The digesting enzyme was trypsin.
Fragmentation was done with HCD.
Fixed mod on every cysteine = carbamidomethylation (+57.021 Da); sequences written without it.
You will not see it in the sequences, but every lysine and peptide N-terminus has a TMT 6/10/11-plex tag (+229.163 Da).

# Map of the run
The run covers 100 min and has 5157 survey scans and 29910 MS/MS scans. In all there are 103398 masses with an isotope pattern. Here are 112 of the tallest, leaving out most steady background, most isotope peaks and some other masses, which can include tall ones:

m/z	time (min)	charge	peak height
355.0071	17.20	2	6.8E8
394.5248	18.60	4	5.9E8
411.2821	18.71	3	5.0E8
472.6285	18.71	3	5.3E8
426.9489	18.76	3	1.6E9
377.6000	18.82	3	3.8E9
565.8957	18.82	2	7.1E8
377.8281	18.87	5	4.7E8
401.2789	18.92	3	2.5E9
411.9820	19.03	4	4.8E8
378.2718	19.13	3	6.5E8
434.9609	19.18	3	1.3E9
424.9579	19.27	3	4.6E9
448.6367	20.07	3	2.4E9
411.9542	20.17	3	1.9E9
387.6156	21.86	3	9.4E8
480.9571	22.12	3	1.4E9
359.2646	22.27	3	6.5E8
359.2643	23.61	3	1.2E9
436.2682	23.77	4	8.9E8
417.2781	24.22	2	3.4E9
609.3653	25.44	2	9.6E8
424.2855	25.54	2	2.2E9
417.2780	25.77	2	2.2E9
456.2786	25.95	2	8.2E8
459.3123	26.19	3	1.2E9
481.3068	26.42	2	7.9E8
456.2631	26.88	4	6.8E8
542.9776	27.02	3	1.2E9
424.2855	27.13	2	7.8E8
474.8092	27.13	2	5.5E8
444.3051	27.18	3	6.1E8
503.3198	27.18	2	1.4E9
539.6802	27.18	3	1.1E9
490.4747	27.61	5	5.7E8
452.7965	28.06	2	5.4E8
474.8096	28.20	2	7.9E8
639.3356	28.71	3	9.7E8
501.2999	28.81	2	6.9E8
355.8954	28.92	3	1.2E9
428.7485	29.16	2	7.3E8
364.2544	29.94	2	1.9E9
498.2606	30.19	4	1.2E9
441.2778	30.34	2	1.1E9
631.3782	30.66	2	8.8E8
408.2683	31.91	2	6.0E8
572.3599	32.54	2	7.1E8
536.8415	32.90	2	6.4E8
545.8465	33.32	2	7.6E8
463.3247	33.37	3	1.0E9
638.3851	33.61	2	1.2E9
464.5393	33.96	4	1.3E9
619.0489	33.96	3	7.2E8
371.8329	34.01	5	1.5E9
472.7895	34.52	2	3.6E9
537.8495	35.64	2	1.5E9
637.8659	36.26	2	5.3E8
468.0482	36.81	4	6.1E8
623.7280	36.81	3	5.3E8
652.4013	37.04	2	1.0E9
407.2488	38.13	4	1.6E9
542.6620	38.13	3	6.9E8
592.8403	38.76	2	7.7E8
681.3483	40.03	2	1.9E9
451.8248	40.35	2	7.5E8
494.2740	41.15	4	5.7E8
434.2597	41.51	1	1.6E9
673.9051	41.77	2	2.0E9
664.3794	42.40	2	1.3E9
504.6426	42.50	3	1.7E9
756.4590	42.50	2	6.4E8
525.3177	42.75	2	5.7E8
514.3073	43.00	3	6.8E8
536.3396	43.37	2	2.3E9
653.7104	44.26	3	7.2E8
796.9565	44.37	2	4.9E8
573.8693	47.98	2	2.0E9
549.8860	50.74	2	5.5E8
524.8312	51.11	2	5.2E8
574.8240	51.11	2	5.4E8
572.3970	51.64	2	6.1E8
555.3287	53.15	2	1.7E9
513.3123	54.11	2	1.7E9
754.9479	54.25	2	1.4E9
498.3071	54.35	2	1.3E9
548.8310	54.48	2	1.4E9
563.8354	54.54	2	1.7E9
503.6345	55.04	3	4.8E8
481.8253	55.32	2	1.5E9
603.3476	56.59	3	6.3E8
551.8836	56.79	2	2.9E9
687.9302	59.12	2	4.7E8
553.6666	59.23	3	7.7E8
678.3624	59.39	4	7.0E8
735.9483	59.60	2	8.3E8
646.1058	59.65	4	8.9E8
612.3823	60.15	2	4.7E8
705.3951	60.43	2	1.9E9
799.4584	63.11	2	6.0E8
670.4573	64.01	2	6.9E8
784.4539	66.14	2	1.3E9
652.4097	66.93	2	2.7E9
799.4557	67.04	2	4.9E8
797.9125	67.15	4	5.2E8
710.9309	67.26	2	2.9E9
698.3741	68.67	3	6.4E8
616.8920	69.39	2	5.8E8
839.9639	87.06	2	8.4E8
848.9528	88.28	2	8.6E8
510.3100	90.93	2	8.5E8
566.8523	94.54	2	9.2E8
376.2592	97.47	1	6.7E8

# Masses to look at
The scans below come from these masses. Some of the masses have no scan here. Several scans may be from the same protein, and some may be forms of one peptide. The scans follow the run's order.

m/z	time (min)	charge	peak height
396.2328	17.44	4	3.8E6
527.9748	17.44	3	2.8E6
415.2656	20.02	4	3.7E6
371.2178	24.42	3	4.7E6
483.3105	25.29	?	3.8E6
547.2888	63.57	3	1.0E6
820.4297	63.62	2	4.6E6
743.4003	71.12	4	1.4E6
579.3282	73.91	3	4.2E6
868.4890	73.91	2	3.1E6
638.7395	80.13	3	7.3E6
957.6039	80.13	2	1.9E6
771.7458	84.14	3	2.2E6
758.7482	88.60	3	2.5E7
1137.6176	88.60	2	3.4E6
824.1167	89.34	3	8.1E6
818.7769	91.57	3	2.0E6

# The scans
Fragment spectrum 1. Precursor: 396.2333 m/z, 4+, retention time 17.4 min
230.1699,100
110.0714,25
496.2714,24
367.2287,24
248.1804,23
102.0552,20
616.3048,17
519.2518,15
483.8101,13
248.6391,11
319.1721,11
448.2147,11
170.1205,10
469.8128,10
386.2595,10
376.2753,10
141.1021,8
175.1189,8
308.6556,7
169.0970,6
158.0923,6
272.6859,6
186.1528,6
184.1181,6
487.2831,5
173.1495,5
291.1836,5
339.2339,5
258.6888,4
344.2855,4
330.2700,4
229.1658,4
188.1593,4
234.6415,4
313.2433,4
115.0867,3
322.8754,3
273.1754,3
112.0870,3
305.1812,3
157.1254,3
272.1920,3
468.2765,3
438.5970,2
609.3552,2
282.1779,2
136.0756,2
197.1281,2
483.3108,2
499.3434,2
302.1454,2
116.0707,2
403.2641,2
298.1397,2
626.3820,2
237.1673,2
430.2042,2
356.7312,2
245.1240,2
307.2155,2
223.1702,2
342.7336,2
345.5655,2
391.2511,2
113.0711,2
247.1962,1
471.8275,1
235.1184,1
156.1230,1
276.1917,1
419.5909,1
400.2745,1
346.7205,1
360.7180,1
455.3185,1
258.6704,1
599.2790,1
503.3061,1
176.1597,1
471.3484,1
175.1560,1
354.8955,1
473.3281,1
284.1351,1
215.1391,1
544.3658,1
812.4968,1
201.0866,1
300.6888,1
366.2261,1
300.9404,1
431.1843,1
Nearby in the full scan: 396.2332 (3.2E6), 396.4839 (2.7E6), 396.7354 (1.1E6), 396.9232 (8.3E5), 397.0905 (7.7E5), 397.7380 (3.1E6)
Leading candidate: HELKPAEGSR
Confidence: 99%
Matched peaks: immonium E (102.0552), immonium H (110.0714), immonium R-17 (112.0870), y1-17 (158.0923), y1 (175.1189), b1(2+) (184.1181), tag ion (230.1699), y2-17 (245.1240), b2(2+) (248.6391), int. PAE (298.1397), y3-17 (302.1454), b3(2+) (305.1812), y6(2+) (308.6556), y3 (319.1721), b4(3+) (322.8754), a1 (339.2339), b1 (367.2287), y4-18 (430.2042), y4-17 (431.1843), y4 (448.2147), a2 (468.2765), b4(2+) (483.8101), y7(2+) (487.2831), b2 (496.2714), y5 (519.2518), y6-17 (599.2790), b3 (609.3552), y6 (616.3048)

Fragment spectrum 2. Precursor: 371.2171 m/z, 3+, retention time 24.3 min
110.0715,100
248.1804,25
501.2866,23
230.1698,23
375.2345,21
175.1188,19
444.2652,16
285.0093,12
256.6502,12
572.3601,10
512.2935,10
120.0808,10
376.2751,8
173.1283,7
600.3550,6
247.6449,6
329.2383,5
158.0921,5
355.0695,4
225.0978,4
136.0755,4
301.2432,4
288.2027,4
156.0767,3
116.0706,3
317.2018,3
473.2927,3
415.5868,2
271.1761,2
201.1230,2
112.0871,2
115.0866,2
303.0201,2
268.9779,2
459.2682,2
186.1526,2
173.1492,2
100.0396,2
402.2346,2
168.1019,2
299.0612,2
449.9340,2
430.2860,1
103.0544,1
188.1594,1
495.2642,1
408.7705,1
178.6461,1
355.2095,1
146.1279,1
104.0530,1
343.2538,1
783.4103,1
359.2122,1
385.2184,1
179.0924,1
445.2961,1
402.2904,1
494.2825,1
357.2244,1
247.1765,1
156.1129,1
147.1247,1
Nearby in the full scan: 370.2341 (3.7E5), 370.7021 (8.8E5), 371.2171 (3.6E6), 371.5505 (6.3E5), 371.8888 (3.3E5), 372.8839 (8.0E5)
Leading candidate: VDGVHSLR
Confidence: 99%
Matched peaks: immonium H (110.0715), immonium R-17 (112.0871), y1-17 (158.0921), int. SL-28 (173.1283), y1 (175.1188), int. SL (201.1230), int. HS (225.0978), tag ion (230.1698), y4-18(2+) (247.6449), y4(2+) (256.6502), y2-17 (271.1761), y2 (288.2027), a1 (301.2432), b1 (329.2383), y3-18 (357.2244), y3 (375.2345), b2 (444.2652), a3 (473.2927), y4-18 (494.2825), y4-17 (495.2642), b3 (501.2866), y4 (512.2935), a4 (572.3601), b4 (600.3550), y7 (783.4103)

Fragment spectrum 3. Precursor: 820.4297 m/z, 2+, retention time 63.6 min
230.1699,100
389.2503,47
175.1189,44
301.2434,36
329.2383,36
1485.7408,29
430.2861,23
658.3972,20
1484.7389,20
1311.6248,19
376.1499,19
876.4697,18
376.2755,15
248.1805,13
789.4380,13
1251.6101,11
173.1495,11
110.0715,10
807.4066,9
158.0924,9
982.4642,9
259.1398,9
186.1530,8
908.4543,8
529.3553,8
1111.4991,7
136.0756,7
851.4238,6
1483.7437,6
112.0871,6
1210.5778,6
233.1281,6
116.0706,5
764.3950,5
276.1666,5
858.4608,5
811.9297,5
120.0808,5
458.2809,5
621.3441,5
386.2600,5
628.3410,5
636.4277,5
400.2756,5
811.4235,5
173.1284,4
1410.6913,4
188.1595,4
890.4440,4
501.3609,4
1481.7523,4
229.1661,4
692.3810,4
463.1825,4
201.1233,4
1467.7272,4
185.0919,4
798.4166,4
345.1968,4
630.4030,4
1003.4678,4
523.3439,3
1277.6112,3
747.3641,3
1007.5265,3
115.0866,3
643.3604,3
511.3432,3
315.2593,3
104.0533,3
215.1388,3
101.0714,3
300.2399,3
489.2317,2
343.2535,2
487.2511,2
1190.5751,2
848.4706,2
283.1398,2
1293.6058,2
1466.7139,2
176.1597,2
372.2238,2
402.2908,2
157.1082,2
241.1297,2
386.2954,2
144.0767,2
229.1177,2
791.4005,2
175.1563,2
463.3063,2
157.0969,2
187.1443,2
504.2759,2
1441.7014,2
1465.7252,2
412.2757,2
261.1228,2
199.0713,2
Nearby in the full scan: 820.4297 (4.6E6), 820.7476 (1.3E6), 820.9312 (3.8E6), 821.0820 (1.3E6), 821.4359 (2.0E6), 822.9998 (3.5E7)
Leading candidate: VTVEMSPYDLTR
Confidence: 99%
Matched peaks: immonium M (104.0533), immonium R-17 (112.0871), immonium Y (136.0756), int. SP-28 (157.0969), y1-18 (157.1082), y1-17 (158.0924), int. TV-28 (173.1284), y1 (175.1189), int. SP (185.0919), int. LT-28 (187.1443), int. TV (201.1233), int. LT (215.1388), int. VE (229.1177), tag ion (230.1699), int. PY-28 (233.1281), y2-17 (259.1398), int. PY (261.1228), y2 (276.1666), a1 (301.2434), b1 (329.2383), y3-17 (372.2238), int. PYD (376.1499), y3 (389.2503), a2 (402.2908), b2-18 (412.2757), b2 (430.2861), int. SPYD (463.1825), y4-17 (487.2511), int. PYDL (489.2317), a3 (501.3609), y4 (504.2759), b3-18 (511.3432), b3 (529.3553), a4 (630.4030), b4 (658.3972), y6-17 (747.3641), y6 (764.3950), b5 (789.4380), prec-18(2+) (811.4235), prec-18(2+)+i (811.9297), a6 (848.4706), y7 (851.4238), b6-18 (858.4608), b6 (876.4697), y8 (982.4642), y9 (1111.4991), y10 (1210.5778), b9 (1251.6101), y11-18 (1293.6058), y11 (1311.6248)

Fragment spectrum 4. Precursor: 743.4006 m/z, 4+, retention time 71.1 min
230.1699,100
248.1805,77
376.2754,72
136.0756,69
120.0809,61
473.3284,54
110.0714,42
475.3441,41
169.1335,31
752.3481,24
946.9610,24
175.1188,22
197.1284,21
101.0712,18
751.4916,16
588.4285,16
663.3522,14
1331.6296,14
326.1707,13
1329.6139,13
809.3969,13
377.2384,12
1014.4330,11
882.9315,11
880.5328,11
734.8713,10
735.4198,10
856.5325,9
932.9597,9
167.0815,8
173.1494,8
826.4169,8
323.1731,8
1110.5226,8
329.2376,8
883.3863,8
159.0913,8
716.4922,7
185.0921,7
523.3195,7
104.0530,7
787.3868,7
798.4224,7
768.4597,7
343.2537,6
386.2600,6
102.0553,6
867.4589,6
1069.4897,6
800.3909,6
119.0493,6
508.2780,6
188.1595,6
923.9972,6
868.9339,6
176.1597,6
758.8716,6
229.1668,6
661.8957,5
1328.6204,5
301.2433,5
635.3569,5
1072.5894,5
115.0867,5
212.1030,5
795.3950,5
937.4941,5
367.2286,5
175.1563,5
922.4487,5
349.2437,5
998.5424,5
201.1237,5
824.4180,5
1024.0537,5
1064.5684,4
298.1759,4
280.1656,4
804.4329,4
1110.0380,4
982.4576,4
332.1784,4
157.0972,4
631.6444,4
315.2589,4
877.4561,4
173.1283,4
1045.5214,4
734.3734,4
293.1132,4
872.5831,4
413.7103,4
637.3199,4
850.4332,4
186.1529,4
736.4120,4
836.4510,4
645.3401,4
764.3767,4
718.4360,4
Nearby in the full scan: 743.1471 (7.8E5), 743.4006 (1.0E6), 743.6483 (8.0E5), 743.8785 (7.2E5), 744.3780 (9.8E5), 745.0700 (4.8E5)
Leading candidate: VGHIGMYRDEETFQPVEYLVK as its M+2 isotope
Confidence: 99%
Matched peaks: immonium Q (101.0712), immonium E (102.0553), immonium M (104.0530), immonium H (110.0714), immonium F (120.0809), immonium Y (136.0756), tag ion (230.1699), a1 (301.2433), int. PVE (326.1707), b1 (329.2376), y1 (376.2754), b2 (386.2600), y2 (475.3441), b3 (523.3195), y3 (588.4285), b14(3+) (631.6444), y4 (751.4916), b11(2+) (758.8716), b12-18(2+) (800.3909), b12(2+) (809.3969), y5 (880.5328), b13(2+) (882.9315), b14(2+) (946.9610)

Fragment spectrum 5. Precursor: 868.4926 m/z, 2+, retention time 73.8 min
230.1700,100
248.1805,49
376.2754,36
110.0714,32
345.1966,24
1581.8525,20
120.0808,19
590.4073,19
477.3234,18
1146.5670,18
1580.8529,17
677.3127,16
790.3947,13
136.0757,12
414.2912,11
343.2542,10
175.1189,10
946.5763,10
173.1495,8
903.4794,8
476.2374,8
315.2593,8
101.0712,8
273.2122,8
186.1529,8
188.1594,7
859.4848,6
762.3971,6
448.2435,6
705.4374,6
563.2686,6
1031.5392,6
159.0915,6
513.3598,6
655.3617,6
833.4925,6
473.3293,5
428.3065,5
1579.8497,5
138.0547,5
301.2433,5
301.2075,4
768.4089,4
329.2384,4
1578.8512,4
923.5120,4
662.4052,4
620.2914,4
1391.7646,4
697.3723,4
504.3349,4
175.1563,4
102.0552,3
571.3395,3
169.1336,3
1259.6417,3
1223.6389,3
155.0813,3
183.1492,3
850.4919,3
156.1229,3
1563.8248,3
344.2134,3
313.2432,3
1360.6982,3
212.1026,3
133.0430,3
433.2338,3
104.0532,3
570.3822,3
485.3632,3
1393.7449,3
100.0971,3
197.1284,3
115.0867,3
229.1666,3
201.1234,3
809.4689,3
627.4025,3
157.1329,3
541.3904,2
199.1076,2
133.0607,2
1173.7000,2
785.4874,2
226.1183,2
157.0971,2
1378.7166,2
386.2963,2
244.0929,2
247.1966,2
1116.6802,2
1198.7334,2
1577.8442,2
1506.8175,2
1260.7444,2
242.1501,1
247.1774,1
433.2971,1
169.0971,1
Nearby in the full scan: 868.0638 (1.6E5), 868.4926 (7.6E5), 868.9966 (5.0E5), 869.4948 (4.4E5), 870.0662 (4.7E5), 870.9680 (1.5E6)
Leading candidate: DMSGGILQDITK
Confidence: 90%
Matched peaks: immonium Q (101.0712), immonium M (104.0532), tag ion (230.1700), b1 (345.1966), y1 (376.2754), a2 (448.2435), b2 (476.2374), y2 (477.3234), b3 (563.2686), y3 (590.4073), b4 (620.2914), b5 (677.3127), y4 (705.4374), a6 (762.3971), b6 (790.3947), y5 (833.4925), prec-18(2+) (859.4848), b7 (903.4794), y6 (946.5763), b8 (1031.5392), y8 (1116.6802), b9 (1146.5670), y9 (1173.7000), b10 (1259.6417), y10 (1260.7444), b11 (1360.6982), y11 (1391.7646)

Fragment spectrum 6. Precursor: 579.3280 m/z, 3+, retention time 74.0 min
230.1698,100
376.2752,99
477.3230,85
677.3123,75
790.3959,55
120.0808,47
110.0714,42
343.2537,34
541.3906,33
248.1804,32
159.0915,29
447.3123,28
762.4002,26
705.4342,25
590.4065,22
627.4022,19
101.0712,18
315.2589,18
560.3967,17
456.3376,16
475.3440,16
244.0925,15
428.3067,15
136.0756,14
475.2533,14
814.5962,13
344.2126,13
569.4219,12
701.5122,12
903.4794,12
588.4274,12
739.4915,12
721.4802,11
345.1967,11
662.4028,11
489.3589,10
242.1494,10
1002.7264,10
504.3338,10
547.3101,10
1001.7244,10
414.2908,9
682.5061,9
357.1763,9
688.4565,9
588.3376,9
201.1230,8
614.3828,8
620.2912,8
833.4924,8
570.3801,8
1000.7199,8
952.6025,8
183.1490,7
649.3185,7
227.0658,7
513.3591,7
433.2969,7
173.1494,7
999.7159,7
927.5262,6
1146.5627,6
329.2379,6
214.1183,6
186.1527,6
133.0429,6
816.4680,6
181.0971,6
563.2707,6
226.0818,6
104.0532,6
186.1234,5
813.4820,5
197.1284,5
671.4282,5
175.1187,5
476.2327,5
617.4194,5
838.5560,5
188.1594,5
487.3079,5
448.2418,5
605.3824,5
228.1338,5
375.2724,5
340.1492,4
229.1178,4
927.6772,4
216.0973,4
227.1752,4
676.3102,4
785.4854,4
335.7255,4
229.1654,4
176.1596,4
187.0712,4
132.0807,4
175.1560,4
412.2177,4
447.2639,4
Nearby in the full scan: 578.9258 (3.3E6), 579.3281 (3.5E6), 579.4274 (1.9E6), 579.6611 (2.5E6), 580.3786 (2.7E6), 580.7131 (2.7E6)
The same neutral mass as scan 5, in a different charge state and at about the same time. Shared peaks include that scan's b6, b7, b9, y1, y2, y3, y4 and y5.
Leading candidate: DMSGGILQDITK
Confidence: 99%
Matched peaks: immonium Q (101.0712), immonium M (104.0532), int. GGI (228.1338), tag ion (230.1698), y4-18(2+) (344.2126), b1 (345.1967), int. LQD (357.1763), y1 (376.2752), a2 (448.2418), b2 (476.2327), y2 (477.3230), b3 (563.2707), y3 (590.4065), b4 (620.2912), a5 (649.3185), b5 (677.3123), y4 (705.4342), a6 (762.4002), b6 (790.3959), y5-17 (816.4680), y5 (833.4924), b7 (903.4794), b9 (1146.5627)

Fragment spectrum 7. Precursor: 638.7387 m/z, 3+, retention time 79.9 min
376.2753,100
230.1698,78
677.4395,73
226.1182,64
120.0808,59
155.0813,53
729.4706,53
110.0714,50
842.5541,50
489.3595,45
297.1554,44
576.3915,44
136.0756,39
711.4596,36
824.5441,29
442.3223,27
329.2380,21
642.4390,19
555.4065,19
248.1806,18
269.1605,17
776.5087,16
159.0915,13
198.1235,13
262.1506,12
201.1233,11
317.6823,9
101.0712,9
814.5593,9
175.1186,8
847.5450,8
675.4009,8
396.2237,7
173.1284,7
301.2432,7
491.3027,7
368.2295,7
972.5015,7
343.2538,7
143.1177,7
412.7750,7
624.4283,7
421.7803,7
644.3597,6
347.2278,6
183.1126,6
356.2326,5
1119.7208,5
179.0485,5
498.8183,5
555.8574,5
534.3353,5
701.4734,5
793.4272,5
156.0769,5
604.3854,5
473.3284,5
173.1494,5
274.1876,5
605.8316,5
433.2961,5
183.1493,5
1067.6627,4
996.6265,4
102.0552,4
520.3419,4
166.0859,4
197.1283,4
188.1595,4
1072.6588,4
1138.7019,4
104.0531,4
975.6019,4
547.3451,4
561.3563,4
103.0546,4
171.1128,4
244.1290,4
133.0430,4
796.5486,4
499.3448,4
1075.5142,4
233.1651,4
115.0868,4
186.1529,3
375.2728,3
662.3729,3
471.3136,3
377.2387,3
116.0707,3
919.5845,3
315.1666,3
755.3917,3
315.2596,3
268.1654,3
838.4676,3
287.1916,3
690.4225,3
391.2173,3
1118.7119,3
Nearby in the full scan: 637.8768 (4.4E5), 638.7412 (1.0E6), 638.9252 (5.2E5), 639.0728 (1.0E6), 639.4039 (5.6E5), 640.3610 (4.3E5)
Leading candidate: VLLSSLPGAAVTSIK
Confidence: 99%
Matched peaks: int. AV-28 (143.1177), int. PG (155.0813), int. AV (171.1128), int. LS-28 (173.1284), int. LS-18 (183.1126), int. LS (201.1233), int. PGA (226.1182), tag ion (230.1698), int. LPG (268.1654), int. PGAA (297.1554), a1 (301.2432), b1 (329.2380), y1 (376.2753), int. PGAAV (396.2237), b2 (442.3223), y2 (489.3595), b3 (555.4065), y3 (576.3915), b4-18 (624.4283), b4 (642.4390), y4 (677.4395), a5 (701.4734), b5-18 (711.4596), b5 (729.4706), y5 (776.5087), a6 (814.5593), b6-18 (824.5441), b6 (842.5541), y6 (847.5450), y8 (975.6019), b8 (996.6265), b9 (1067.6627), y9 (1072.6588), b10 (1138.7019)

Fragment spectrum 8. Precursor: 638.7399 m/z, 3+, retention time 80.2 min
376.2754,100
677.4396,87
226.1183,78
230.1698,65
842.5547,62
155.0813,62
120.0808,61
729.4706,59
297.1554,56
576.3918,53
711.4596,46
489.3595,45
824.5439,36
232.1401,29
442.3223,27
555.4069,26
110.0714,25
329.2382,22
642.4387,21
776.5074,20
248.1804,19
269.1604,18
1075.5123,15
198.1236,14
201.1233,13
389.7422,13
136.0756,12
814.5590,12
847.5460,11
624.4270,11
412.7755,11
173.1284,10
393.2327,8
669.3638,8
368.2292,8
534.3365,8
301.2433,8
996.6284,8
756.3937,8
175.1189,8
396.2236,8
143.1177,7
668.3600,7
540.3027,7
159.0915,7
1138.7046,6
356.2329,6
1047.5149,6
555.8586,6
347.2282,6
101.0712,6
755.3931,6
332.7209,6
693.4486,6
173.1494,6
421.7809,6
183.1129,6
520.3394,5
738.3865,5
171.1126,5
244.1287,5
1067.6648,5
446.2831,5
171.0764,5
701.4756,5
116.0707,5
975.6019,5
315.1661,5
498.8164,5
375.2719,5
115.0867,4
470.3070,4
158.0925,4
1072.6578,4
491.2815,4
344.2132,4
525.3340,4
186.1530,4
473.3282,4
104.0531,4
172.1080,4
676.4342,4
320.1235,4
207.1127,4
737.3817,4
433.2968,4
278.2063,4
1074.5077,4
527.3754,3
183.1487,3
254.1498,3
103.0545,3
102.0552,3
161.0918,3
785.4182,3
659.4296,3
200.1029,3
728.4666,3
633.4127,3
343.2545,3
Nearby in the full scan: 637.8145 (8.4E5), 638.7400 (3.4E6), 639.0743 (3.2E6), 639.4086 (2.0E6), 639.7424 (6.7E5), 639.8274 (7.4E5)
Same precursor as scan 7 and at about the same time. The peaks in common include scan 7's y1, y2, y3, y4, y5, y6, y8 and y9.
Leading candidate: VLLSSLPGAAVTSIK
Confidence: 99%
Matched peaks: int. AV-28 (143.1177), int. PG (155.0813), int. AV (171.1126), int. LS-28 (173.1284), int. LS-18 (183.1129), int. GAA (200.1029), int. LS (201.1233), int. PGA (226.1183), tag ion (230.1698), int. PGAA (297.1554), a1 (301.2433), b1 (329.2382), y1 (376.2754), int. PGAAV (396.2236), b2 (442.3223), y2 (489.3595), b3 (555.4069), y3 (576.3918), b4-18 (624.4270), b4 (642.4387), y4-18 (659.4296), y4 (677.4396), a5 (701.4756), b5-18 (711.4596), b5 (729.4706), y5 (776.5074), a6 (814.5590), b6-18 (824.5439), b6 (842.5547), y6 (847.5460), y8 (975.6019), b8 (996.6284), b9 (1067.6648), y9 (1072.6578), b10 (1138.7046)

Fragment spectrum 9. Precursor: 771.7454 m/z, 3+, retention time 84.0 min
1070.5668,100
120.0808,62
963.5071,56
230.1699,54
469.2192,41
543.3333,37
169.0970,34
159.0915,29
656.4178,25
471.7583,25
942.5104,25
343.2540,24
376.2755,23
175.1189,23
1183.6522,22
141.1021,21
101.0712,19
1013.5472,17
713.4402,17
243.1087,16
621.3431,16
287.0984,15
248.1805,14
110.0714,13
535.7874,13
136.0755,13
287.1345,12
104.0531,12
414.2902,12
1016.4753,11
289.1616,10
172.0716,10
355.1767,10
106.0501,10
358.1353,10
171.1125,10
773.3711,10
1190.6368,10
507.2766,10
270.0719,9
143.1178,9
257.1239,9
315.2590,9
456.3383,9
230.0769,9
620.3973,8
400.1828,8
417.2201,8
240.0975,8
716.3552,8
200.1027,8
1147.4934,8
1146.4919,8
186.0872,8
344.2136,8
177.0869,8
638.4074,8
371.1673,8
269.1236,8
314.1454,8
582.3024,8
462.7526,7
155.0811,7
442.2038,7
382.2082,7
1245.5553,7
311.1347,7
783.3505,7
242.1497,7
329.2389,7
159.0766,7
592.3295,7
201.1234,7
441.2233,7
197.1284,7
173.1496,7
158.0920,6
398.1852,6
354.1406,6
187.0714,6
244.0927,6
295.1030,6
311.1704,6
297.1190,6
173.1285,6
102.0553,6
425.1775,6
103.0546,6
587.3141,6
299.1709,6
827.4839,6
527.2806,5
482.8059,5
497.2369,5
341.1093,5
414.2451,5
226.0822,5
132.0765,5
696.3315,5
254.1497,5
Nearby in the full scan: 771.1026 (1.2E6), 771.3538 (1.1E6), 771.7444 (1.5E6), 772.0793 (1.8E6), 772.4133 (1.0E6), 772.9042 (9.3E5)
Leading candidate: IAELGNDAGIIGAASLANQQAS
Confidence: 99%
Matched peaks: immonium Q (101.0712), immonium E (102.0553), y1 (106.0501), y2-18 (159.0766), y2 (177.0869), int. GAA (200.1027), tag ion (230.1699), int. AGI (242.1497), int. DAG (244.0927), int. GND (287.0984), y3-18 (287.1345), int. LAN (299.1709), int. ANQ (314.1454), a1 (315.2590), b1 (343.2540), int. GNDA (358.1353), int. NQQ (371.1673), int. LGND (400.1828), b2 (414.2902), int. ANQQ (442.2038), b3 (543.3333), b4-18 (638.4074), b4 (656.4178), b5 (713.4402), b6 (827.4839), b7 (942.5104), b8 (1013.5472), b9 (1070.5668), b10 (1183.6522)

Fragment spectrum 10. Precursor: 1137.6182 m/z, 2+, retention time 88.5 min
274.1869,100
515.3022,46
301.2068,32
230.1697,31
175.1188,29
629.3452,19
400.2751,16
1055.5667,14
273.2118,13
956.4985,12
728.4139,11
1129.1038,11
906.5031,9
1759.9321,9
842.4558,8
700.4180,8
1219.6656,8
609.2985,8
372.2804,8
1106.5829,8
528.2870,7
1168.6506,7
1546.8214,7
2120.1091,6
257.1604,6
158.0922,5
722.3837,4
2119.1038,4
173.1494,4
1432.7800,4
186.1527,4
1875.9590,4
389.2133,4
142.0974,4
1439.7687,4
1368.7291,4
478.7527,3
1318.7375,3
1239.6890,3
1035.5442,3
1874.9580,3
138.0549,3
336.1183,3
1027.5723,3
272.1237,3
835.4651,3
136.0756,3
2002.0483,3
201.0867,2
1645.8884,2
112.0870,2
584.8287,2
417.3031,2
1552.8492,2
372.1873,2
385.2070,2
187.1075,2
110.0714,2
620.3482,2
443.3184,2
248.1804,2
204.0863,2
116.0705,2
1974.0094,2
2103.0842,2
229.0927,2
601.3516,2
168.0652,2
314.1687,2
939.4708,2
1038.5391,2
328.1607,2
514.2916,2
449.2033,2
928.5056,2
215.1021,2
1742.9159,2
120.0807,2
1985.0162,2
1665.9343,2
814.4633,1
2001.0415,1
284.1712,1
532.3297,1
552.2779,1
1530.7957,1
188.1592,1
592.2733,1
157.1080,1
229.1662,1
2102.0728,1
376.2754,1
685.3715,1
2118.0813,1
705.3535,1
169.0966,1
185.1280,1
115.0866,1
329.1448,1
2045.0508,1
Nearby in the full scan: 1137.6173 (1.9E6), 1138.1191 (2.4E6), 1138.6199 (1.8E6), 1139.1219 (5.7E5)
Leading candidate: AVDNVNNVIAEAIIGYDVR
Confidence: 99%
Matched peaks: immonium R-17 (112.0870), immonium Y (136.0756), y1-18 (157.1080), y1-17 (158.0922), y1 (175.1188), int. IA (185.1280), int. VD-28 (187.1075), int. AE (201.0867), int. VD (215.1021), int. NN (229.0927), tag ion (230.1697), y2-17 (257.1604), int. AEA (272.1237), a1 (273.2118), y2 (274.1869), b1 (301.2068), int. IAE (314.1687), int. NVN (328.1607), int. VDN (329.1448), int. GYD (336.1183), y3-17 (372.1873), a2 (372.2804), int. IAEA (385.2070), y3 (389.2133), b2 (400.2751), int. IGYD (449.2033), b3 (515.3022), y4 (552.2779), y5-17 (592.2733), a4 (601.3516), y5 (609.2985), b4 (629.3452), a5 (700.4180), y6-17 (705.3535), y6 (722.3837), b5 (728.4139), a6 (814.4633), y7 (835.4651), b6 (842.4558), y8 (906.5031), a7 (928.5056), b7-17 (939.4708), b7 (956.4985), a8 (1027.5723), y9 (1035.5442), b8-17 (1038.5391), b8 (1055.5667), y10 (1106.5829), prec-17(2+) (1129.1038), b9 (1168.6506), y11 (1219.6656), b10 (1239.6890), y12 (1318.7375), b11 (1368.7291), y13 (1432.7800), b12 (1439.7687), y14 (1546.8214), b13 (1552.8492), y15 (1645.8884), b14 (1665.9343), y16-17 (1742.9159), y16 (1759.9321), y17 (1874.9580), y17+i (1875.9590), y18 (1974.0094), b17 (2001.0415), b17+i (2002.0483)

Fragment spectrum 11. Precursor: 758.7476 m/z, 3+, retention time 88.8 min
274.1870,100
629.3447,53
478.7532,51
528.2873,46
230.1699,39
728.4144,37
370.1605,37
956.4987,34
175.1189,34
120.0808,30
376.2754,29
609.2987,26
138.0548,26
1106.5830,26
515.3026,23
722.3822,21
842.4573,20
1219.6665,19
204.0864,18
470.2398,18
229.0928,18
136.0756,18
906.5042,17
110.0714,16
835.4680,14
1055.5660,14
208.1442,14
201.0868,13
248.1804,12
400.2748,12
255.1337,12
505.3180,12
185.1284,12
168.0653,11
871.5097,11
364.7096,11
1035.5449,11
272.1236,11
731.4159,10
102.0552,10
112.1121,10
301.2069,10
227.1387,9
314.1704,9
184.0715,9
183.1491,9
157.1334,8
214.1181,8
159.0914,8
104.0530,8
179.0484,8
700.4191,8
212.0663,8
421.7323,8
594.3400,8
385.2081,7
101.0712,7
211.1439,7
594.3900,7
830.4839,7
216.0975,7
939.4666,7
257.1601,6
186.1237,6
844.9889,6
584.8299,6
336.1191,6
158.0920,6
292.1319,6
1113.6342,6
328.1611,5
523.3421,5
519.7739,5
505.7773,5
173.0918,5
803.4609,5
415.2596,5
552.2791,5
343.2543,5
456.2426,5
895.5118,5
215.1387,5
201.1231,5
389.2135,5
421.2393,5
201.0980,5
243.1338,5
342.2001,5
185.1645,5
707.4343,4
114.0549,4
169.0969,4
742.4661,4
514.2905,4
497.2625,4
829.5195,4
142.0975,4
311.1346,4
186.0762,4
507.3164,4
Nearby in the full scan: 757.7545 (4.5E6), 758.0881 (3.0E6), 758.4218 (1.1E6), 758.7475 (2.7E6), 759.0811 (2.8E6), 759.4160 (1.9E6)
The same neutral mass as scan 10, at another charge and at about the same time. Recurring here: scan 10's y4, y5, y6, y7, y8, y9, y10 and y11.
Leading candidate: AVDNVNNVIAEAIIGYDVR
Confidence: 99%
Matched peaks: immonium E (102.0552), immonium Y (136.0756), y1-17 (158.0920), y1 (175.1189), tag ion (230.1699), y2-17 (257.1601), int. AEA (272.1236), y2 (274.1870), b1 (301.2069), int. IAE (314.1704), int. NVN (328.1611), int. GYD (336.1191), int. IAEA (385.2081), y3 (389.2135), b2 (400.2748), b3 (515.3026), y4 (552.2791), y5 (609.2987), b4 (629.3447), a5 (700.4191), y6 (722.3822), b5 (728.4144), y7 (835.4680), b6 (842.4573), y8 (906.5042), b7-17 (939.4666), b7 (956.4987), y9 (1035.5449), b8 (1055.5660), y10 (1106.5830), y11 (1219.6665)

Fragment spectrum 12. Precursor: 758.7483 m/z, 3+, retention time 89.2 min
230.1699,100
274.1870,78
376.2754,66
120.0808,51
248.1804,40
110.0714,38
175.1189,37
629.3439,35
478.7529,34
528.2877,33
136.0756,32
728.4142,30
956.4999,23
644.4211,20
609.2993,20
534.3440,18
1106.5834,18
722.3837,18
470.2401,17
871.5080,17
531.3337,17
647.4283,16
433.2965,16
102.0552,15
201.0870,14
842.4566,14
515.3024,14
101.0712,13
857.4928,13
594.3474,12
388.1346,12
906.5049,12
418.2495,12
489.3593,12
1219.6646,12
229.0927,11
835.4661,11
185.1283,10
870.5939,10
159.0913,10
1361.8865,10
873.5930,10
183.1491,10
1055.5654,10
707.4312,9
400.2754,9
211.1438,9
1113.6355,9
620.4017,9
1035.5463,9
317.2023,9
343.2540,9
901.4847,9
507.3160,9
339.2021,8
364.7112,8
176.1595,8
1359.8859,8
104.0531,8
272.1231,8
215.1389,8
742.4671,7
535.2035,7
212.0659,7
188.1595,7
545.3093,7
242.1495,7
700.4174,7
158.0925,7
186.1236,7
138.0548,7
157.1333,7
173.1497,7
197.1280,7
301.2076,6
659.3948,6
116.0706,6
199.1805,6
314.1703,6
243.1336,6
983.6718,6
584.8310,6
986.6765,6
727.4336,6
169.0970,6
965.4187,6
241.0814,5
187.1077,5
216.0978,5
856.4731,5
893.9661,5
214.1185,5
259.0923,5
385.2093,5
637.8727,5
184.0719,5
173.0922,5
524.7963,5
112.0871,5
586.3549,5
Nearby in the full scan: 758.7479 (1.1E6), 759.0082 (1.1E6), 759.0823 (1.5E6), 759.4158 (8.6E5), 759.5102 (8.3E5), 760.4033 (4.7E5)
The same neutral mass as scan 10, at another charge. The peaks in common include that scan's y2, y5, y6, y7, y8, y9, y10 and y11.
Leading candidate: AVDNVNNVIAEAIIGYDVR
Confidence: 99%
Matched peaks: immonium E (102.0552), immonium R-17 (112.0871), immonium Y (136.0756), y1-17 (158.0925), y1 (175.1189), tag ion (230.1699), int. AEA (272.1231), y2 (274.1870), b1 (301.2076), int. IAE (314.1703), int. IAEA (385.2093), b2 (400.2754), b3 (515.3024), y5 (609.2993), b4 (629.3439), a5 (700.4174), y6 (722.3837), b5 (728.4142), y7 (835.4661), b6 (842.4566), y8 (906.5049), b7 (956.4999), y9 (1035.5463), b8 (1055.5654), y10 (1106.5834), y11 (1219.6646)

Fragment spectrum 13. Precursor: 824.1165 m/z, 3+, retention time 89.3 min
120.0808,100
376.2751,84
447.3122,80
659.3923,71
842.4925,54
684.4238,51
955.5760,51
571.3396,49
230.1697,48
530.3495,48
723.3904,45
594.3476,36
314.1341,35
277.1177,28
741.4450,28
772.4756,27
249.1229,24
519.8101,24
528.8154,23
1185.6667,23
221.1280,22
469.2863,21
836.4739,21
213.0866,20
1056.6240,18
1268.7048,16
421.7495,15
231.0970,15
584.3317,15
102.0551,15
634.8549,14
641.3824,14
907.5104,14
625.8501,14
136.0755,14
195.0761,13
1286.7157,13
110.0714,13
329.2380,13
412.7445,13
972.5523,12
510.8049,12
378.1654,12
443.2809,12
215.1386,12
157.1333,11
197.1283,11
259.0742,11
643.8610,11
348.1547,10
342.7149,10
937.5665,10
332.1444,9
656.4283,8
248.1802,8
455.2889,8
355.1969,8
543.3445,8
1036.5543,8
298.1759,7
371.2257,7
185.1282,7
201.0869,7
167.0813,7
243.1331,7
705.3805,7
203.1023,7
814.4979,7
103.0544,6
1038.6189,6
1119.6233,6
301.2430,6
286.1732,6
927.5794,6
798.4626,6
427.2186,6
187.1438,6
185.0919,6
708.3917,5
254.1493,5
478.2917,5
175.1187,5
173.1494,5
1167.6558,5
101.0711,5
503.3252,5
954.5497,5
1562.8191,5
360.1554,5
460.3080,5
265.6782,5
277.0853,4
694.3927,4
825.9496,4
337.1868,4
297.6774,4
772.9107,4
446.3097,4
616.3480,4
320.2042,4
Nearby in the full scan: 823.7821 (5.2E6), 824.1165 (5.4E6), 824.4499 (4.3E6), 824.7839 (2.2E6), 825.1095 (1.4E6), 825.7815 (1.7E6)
Leading candidate: VNQIGTLTETFEAIEM[Oxidation]AK as its M+1 isotope
Confidence: 99%
Matched peaks: immonium Q (101.0711), immonium E (102.0551), immonium F (120.0808), int. AI-28 (157.1333), int. AI (185.1282), int. TL-28 (187.1438), int. TL-18 (197.1283), int. EA (201.0869), int. TE-28 (203.1023), int. TE-18 (213.0866), int. TL (215.1386), int. TF-28 (221.1280), tag ion (230.1697), int. TE (231.0970), int. IE (243.1331), int. TF (249.1229), int. EM[Oxidation]-18 (259.0742), y3-64(2+) (265.6782), int. EM[Oxidation] (277.0853), int. FE (277.1177), y3(2+) (297.6774), y3(2+)+i (298.1759), a1 (301.2430), int. TET-18 (314.1341), b1 (329.2380), int. TET (332.1444), int. FEA (348.1547), int. ETF-18 (360.1554), y1 (376.2751), int. ETF (378.1654), b2 (443.2809), y2 (447.3122), y3-64 (530.3495), a3 (543.3445), b3 (571.3396), y3 (594.3476), a4 (656.4283), y4-64 (659.3923), b4 (684.4238), y4-18 (705.3805), y4 (723.3904), b5 (741.4450), y5-64 (772.4756), a6 (814.4979), y5 (836.4739), b6 (842.4925), y6 (907.5104), a7 (927.5794), b7-18 (937.5665), b7 (955.5760), y7-64 (972.5523), y7 (1036.5543), b8-18 (1038.6189), b8 (1056.6240), y8-64 (1119.6233), b9-18 (1167.6558), b9 (1185.6667), b10-18 (1268.7048), b10 (1286.7157), b12 (1562.8191)

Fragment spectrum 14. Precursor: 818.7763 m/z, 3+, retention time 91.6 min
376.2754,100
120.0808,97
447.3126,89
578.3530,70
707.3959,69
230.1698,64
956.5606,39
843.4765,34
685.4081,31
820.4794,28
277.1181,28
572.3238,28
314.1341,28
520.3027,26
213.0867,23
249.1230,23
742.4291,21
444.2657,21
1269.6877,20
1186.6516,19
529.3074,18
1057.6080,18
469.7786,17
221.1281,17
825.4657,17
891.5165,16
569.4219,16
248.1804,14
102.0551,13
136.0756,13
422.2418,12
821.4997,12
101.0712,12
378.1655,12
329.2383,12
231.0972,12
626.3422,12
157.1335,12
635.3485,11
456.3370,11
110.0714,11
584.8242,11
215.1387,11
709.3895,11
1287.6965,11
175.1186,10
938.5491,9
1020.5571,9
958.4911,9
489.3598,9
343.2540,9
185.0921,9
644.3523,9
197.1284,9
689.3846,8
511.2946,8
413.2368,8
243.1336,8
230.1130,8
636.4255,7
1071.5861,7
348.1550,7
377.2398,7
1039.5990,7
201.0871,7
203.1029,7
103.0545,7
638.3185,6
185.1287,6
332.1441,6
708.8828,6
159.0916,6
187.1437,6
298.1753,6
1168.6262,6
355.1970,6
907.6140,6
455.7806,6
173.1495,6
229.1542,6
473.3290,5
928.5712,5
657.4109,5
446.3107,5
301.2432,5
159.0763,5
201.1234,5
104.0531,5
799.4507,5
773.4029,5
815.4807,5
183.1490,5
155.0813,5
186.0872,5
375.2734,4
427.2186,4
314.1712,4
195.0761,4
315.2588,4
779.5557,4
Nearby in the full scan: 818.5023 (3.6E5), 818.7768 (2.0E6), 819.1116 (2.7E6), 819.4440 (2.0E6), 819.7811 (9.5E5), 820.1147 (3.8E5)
Leading candidate: VN[Deamidated]QIGTLTETFEAIEMAK
Confidence: 98%
Matched peaks: immonium Q (101.0712), immonium E (102.0551), immonium M (104.0531), immonium F (120.0808), int. AI-28 (157.1335), int. GT (159.0763), int. AI (185.1287), int. TL-28 (187.1437), int. TL-18 (197.1284), int. EA (201.0871), int. TE-28 (203.1029), int. TE-18 (213.0867), int. TL (215.1387), int. TF-28 (221.1281), tag ion (230.1698), int. TE (231.0972), int. IE (243.1336), int. TF (249.1230), int. FE (277.1181), a1 (301.2432), int. TET-18 (314.1341), int. EAI (314.1712), b1 (329.2383), int. TET (332.1441), int. FEA (348.1550), y1 (376.2754), int. ETF (378.1655), b2 (444.2657), y2 (447.3126), b3 (572.3238), y3 (578.3530), a4 (657.4109), b4 (685.4081), y4-18 (689.3846), y4 (707.3959), b5 (742.4291), a6 (815.4807), y5 (820.4794), b6-18 (825.4657), b6 (843.4765), y6 (891.5165), a7 (928.5712), b7-18 (938.5491), b7 (956.5606), y7 (1020.5571), b8-18 (1039.5990), b8 (1057.6080), b9 (1186.6516), b10-18 (1269.6877), b10 (1287.6965)

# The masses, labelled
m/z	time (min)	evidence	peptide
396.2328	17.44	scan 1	HELKPAEGSR
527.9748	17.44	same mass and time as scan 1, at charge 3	HELKPAEGSR
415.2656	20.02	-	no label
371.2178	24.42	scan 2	VDGVHSLR
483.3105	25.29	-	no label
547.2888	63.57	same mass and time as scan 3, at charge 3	VTVEMSPYDLTR
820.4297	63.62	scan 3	VTVEMSPYDLTR
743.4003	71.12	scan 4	VGHIGMYRDEETFQPVEYLVK as its M+2 isotope
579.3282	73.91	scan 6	DMSGGILQDITK
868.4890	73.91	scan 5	DMSGGILQDITK
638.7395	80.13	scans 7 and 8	VLLSSLPGAAVTSIK
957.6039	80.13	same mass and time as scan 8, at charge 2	VLLSSLPGAAVTSIK
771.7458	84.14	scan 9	IAELGNDAGIIGAASLANQQAS
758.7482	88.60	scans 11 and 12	AVDNVNNVIAEAIIGYDVR
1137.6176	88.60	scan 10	AVDNVNNVIAEAIIGYDVR
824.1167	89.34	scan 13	VNQIGTLTETFEAIEM[Oxidation]AK as its M+1 isotope
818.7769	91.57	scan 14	VN[Deamidated]QIGTLTETFEAIEMAK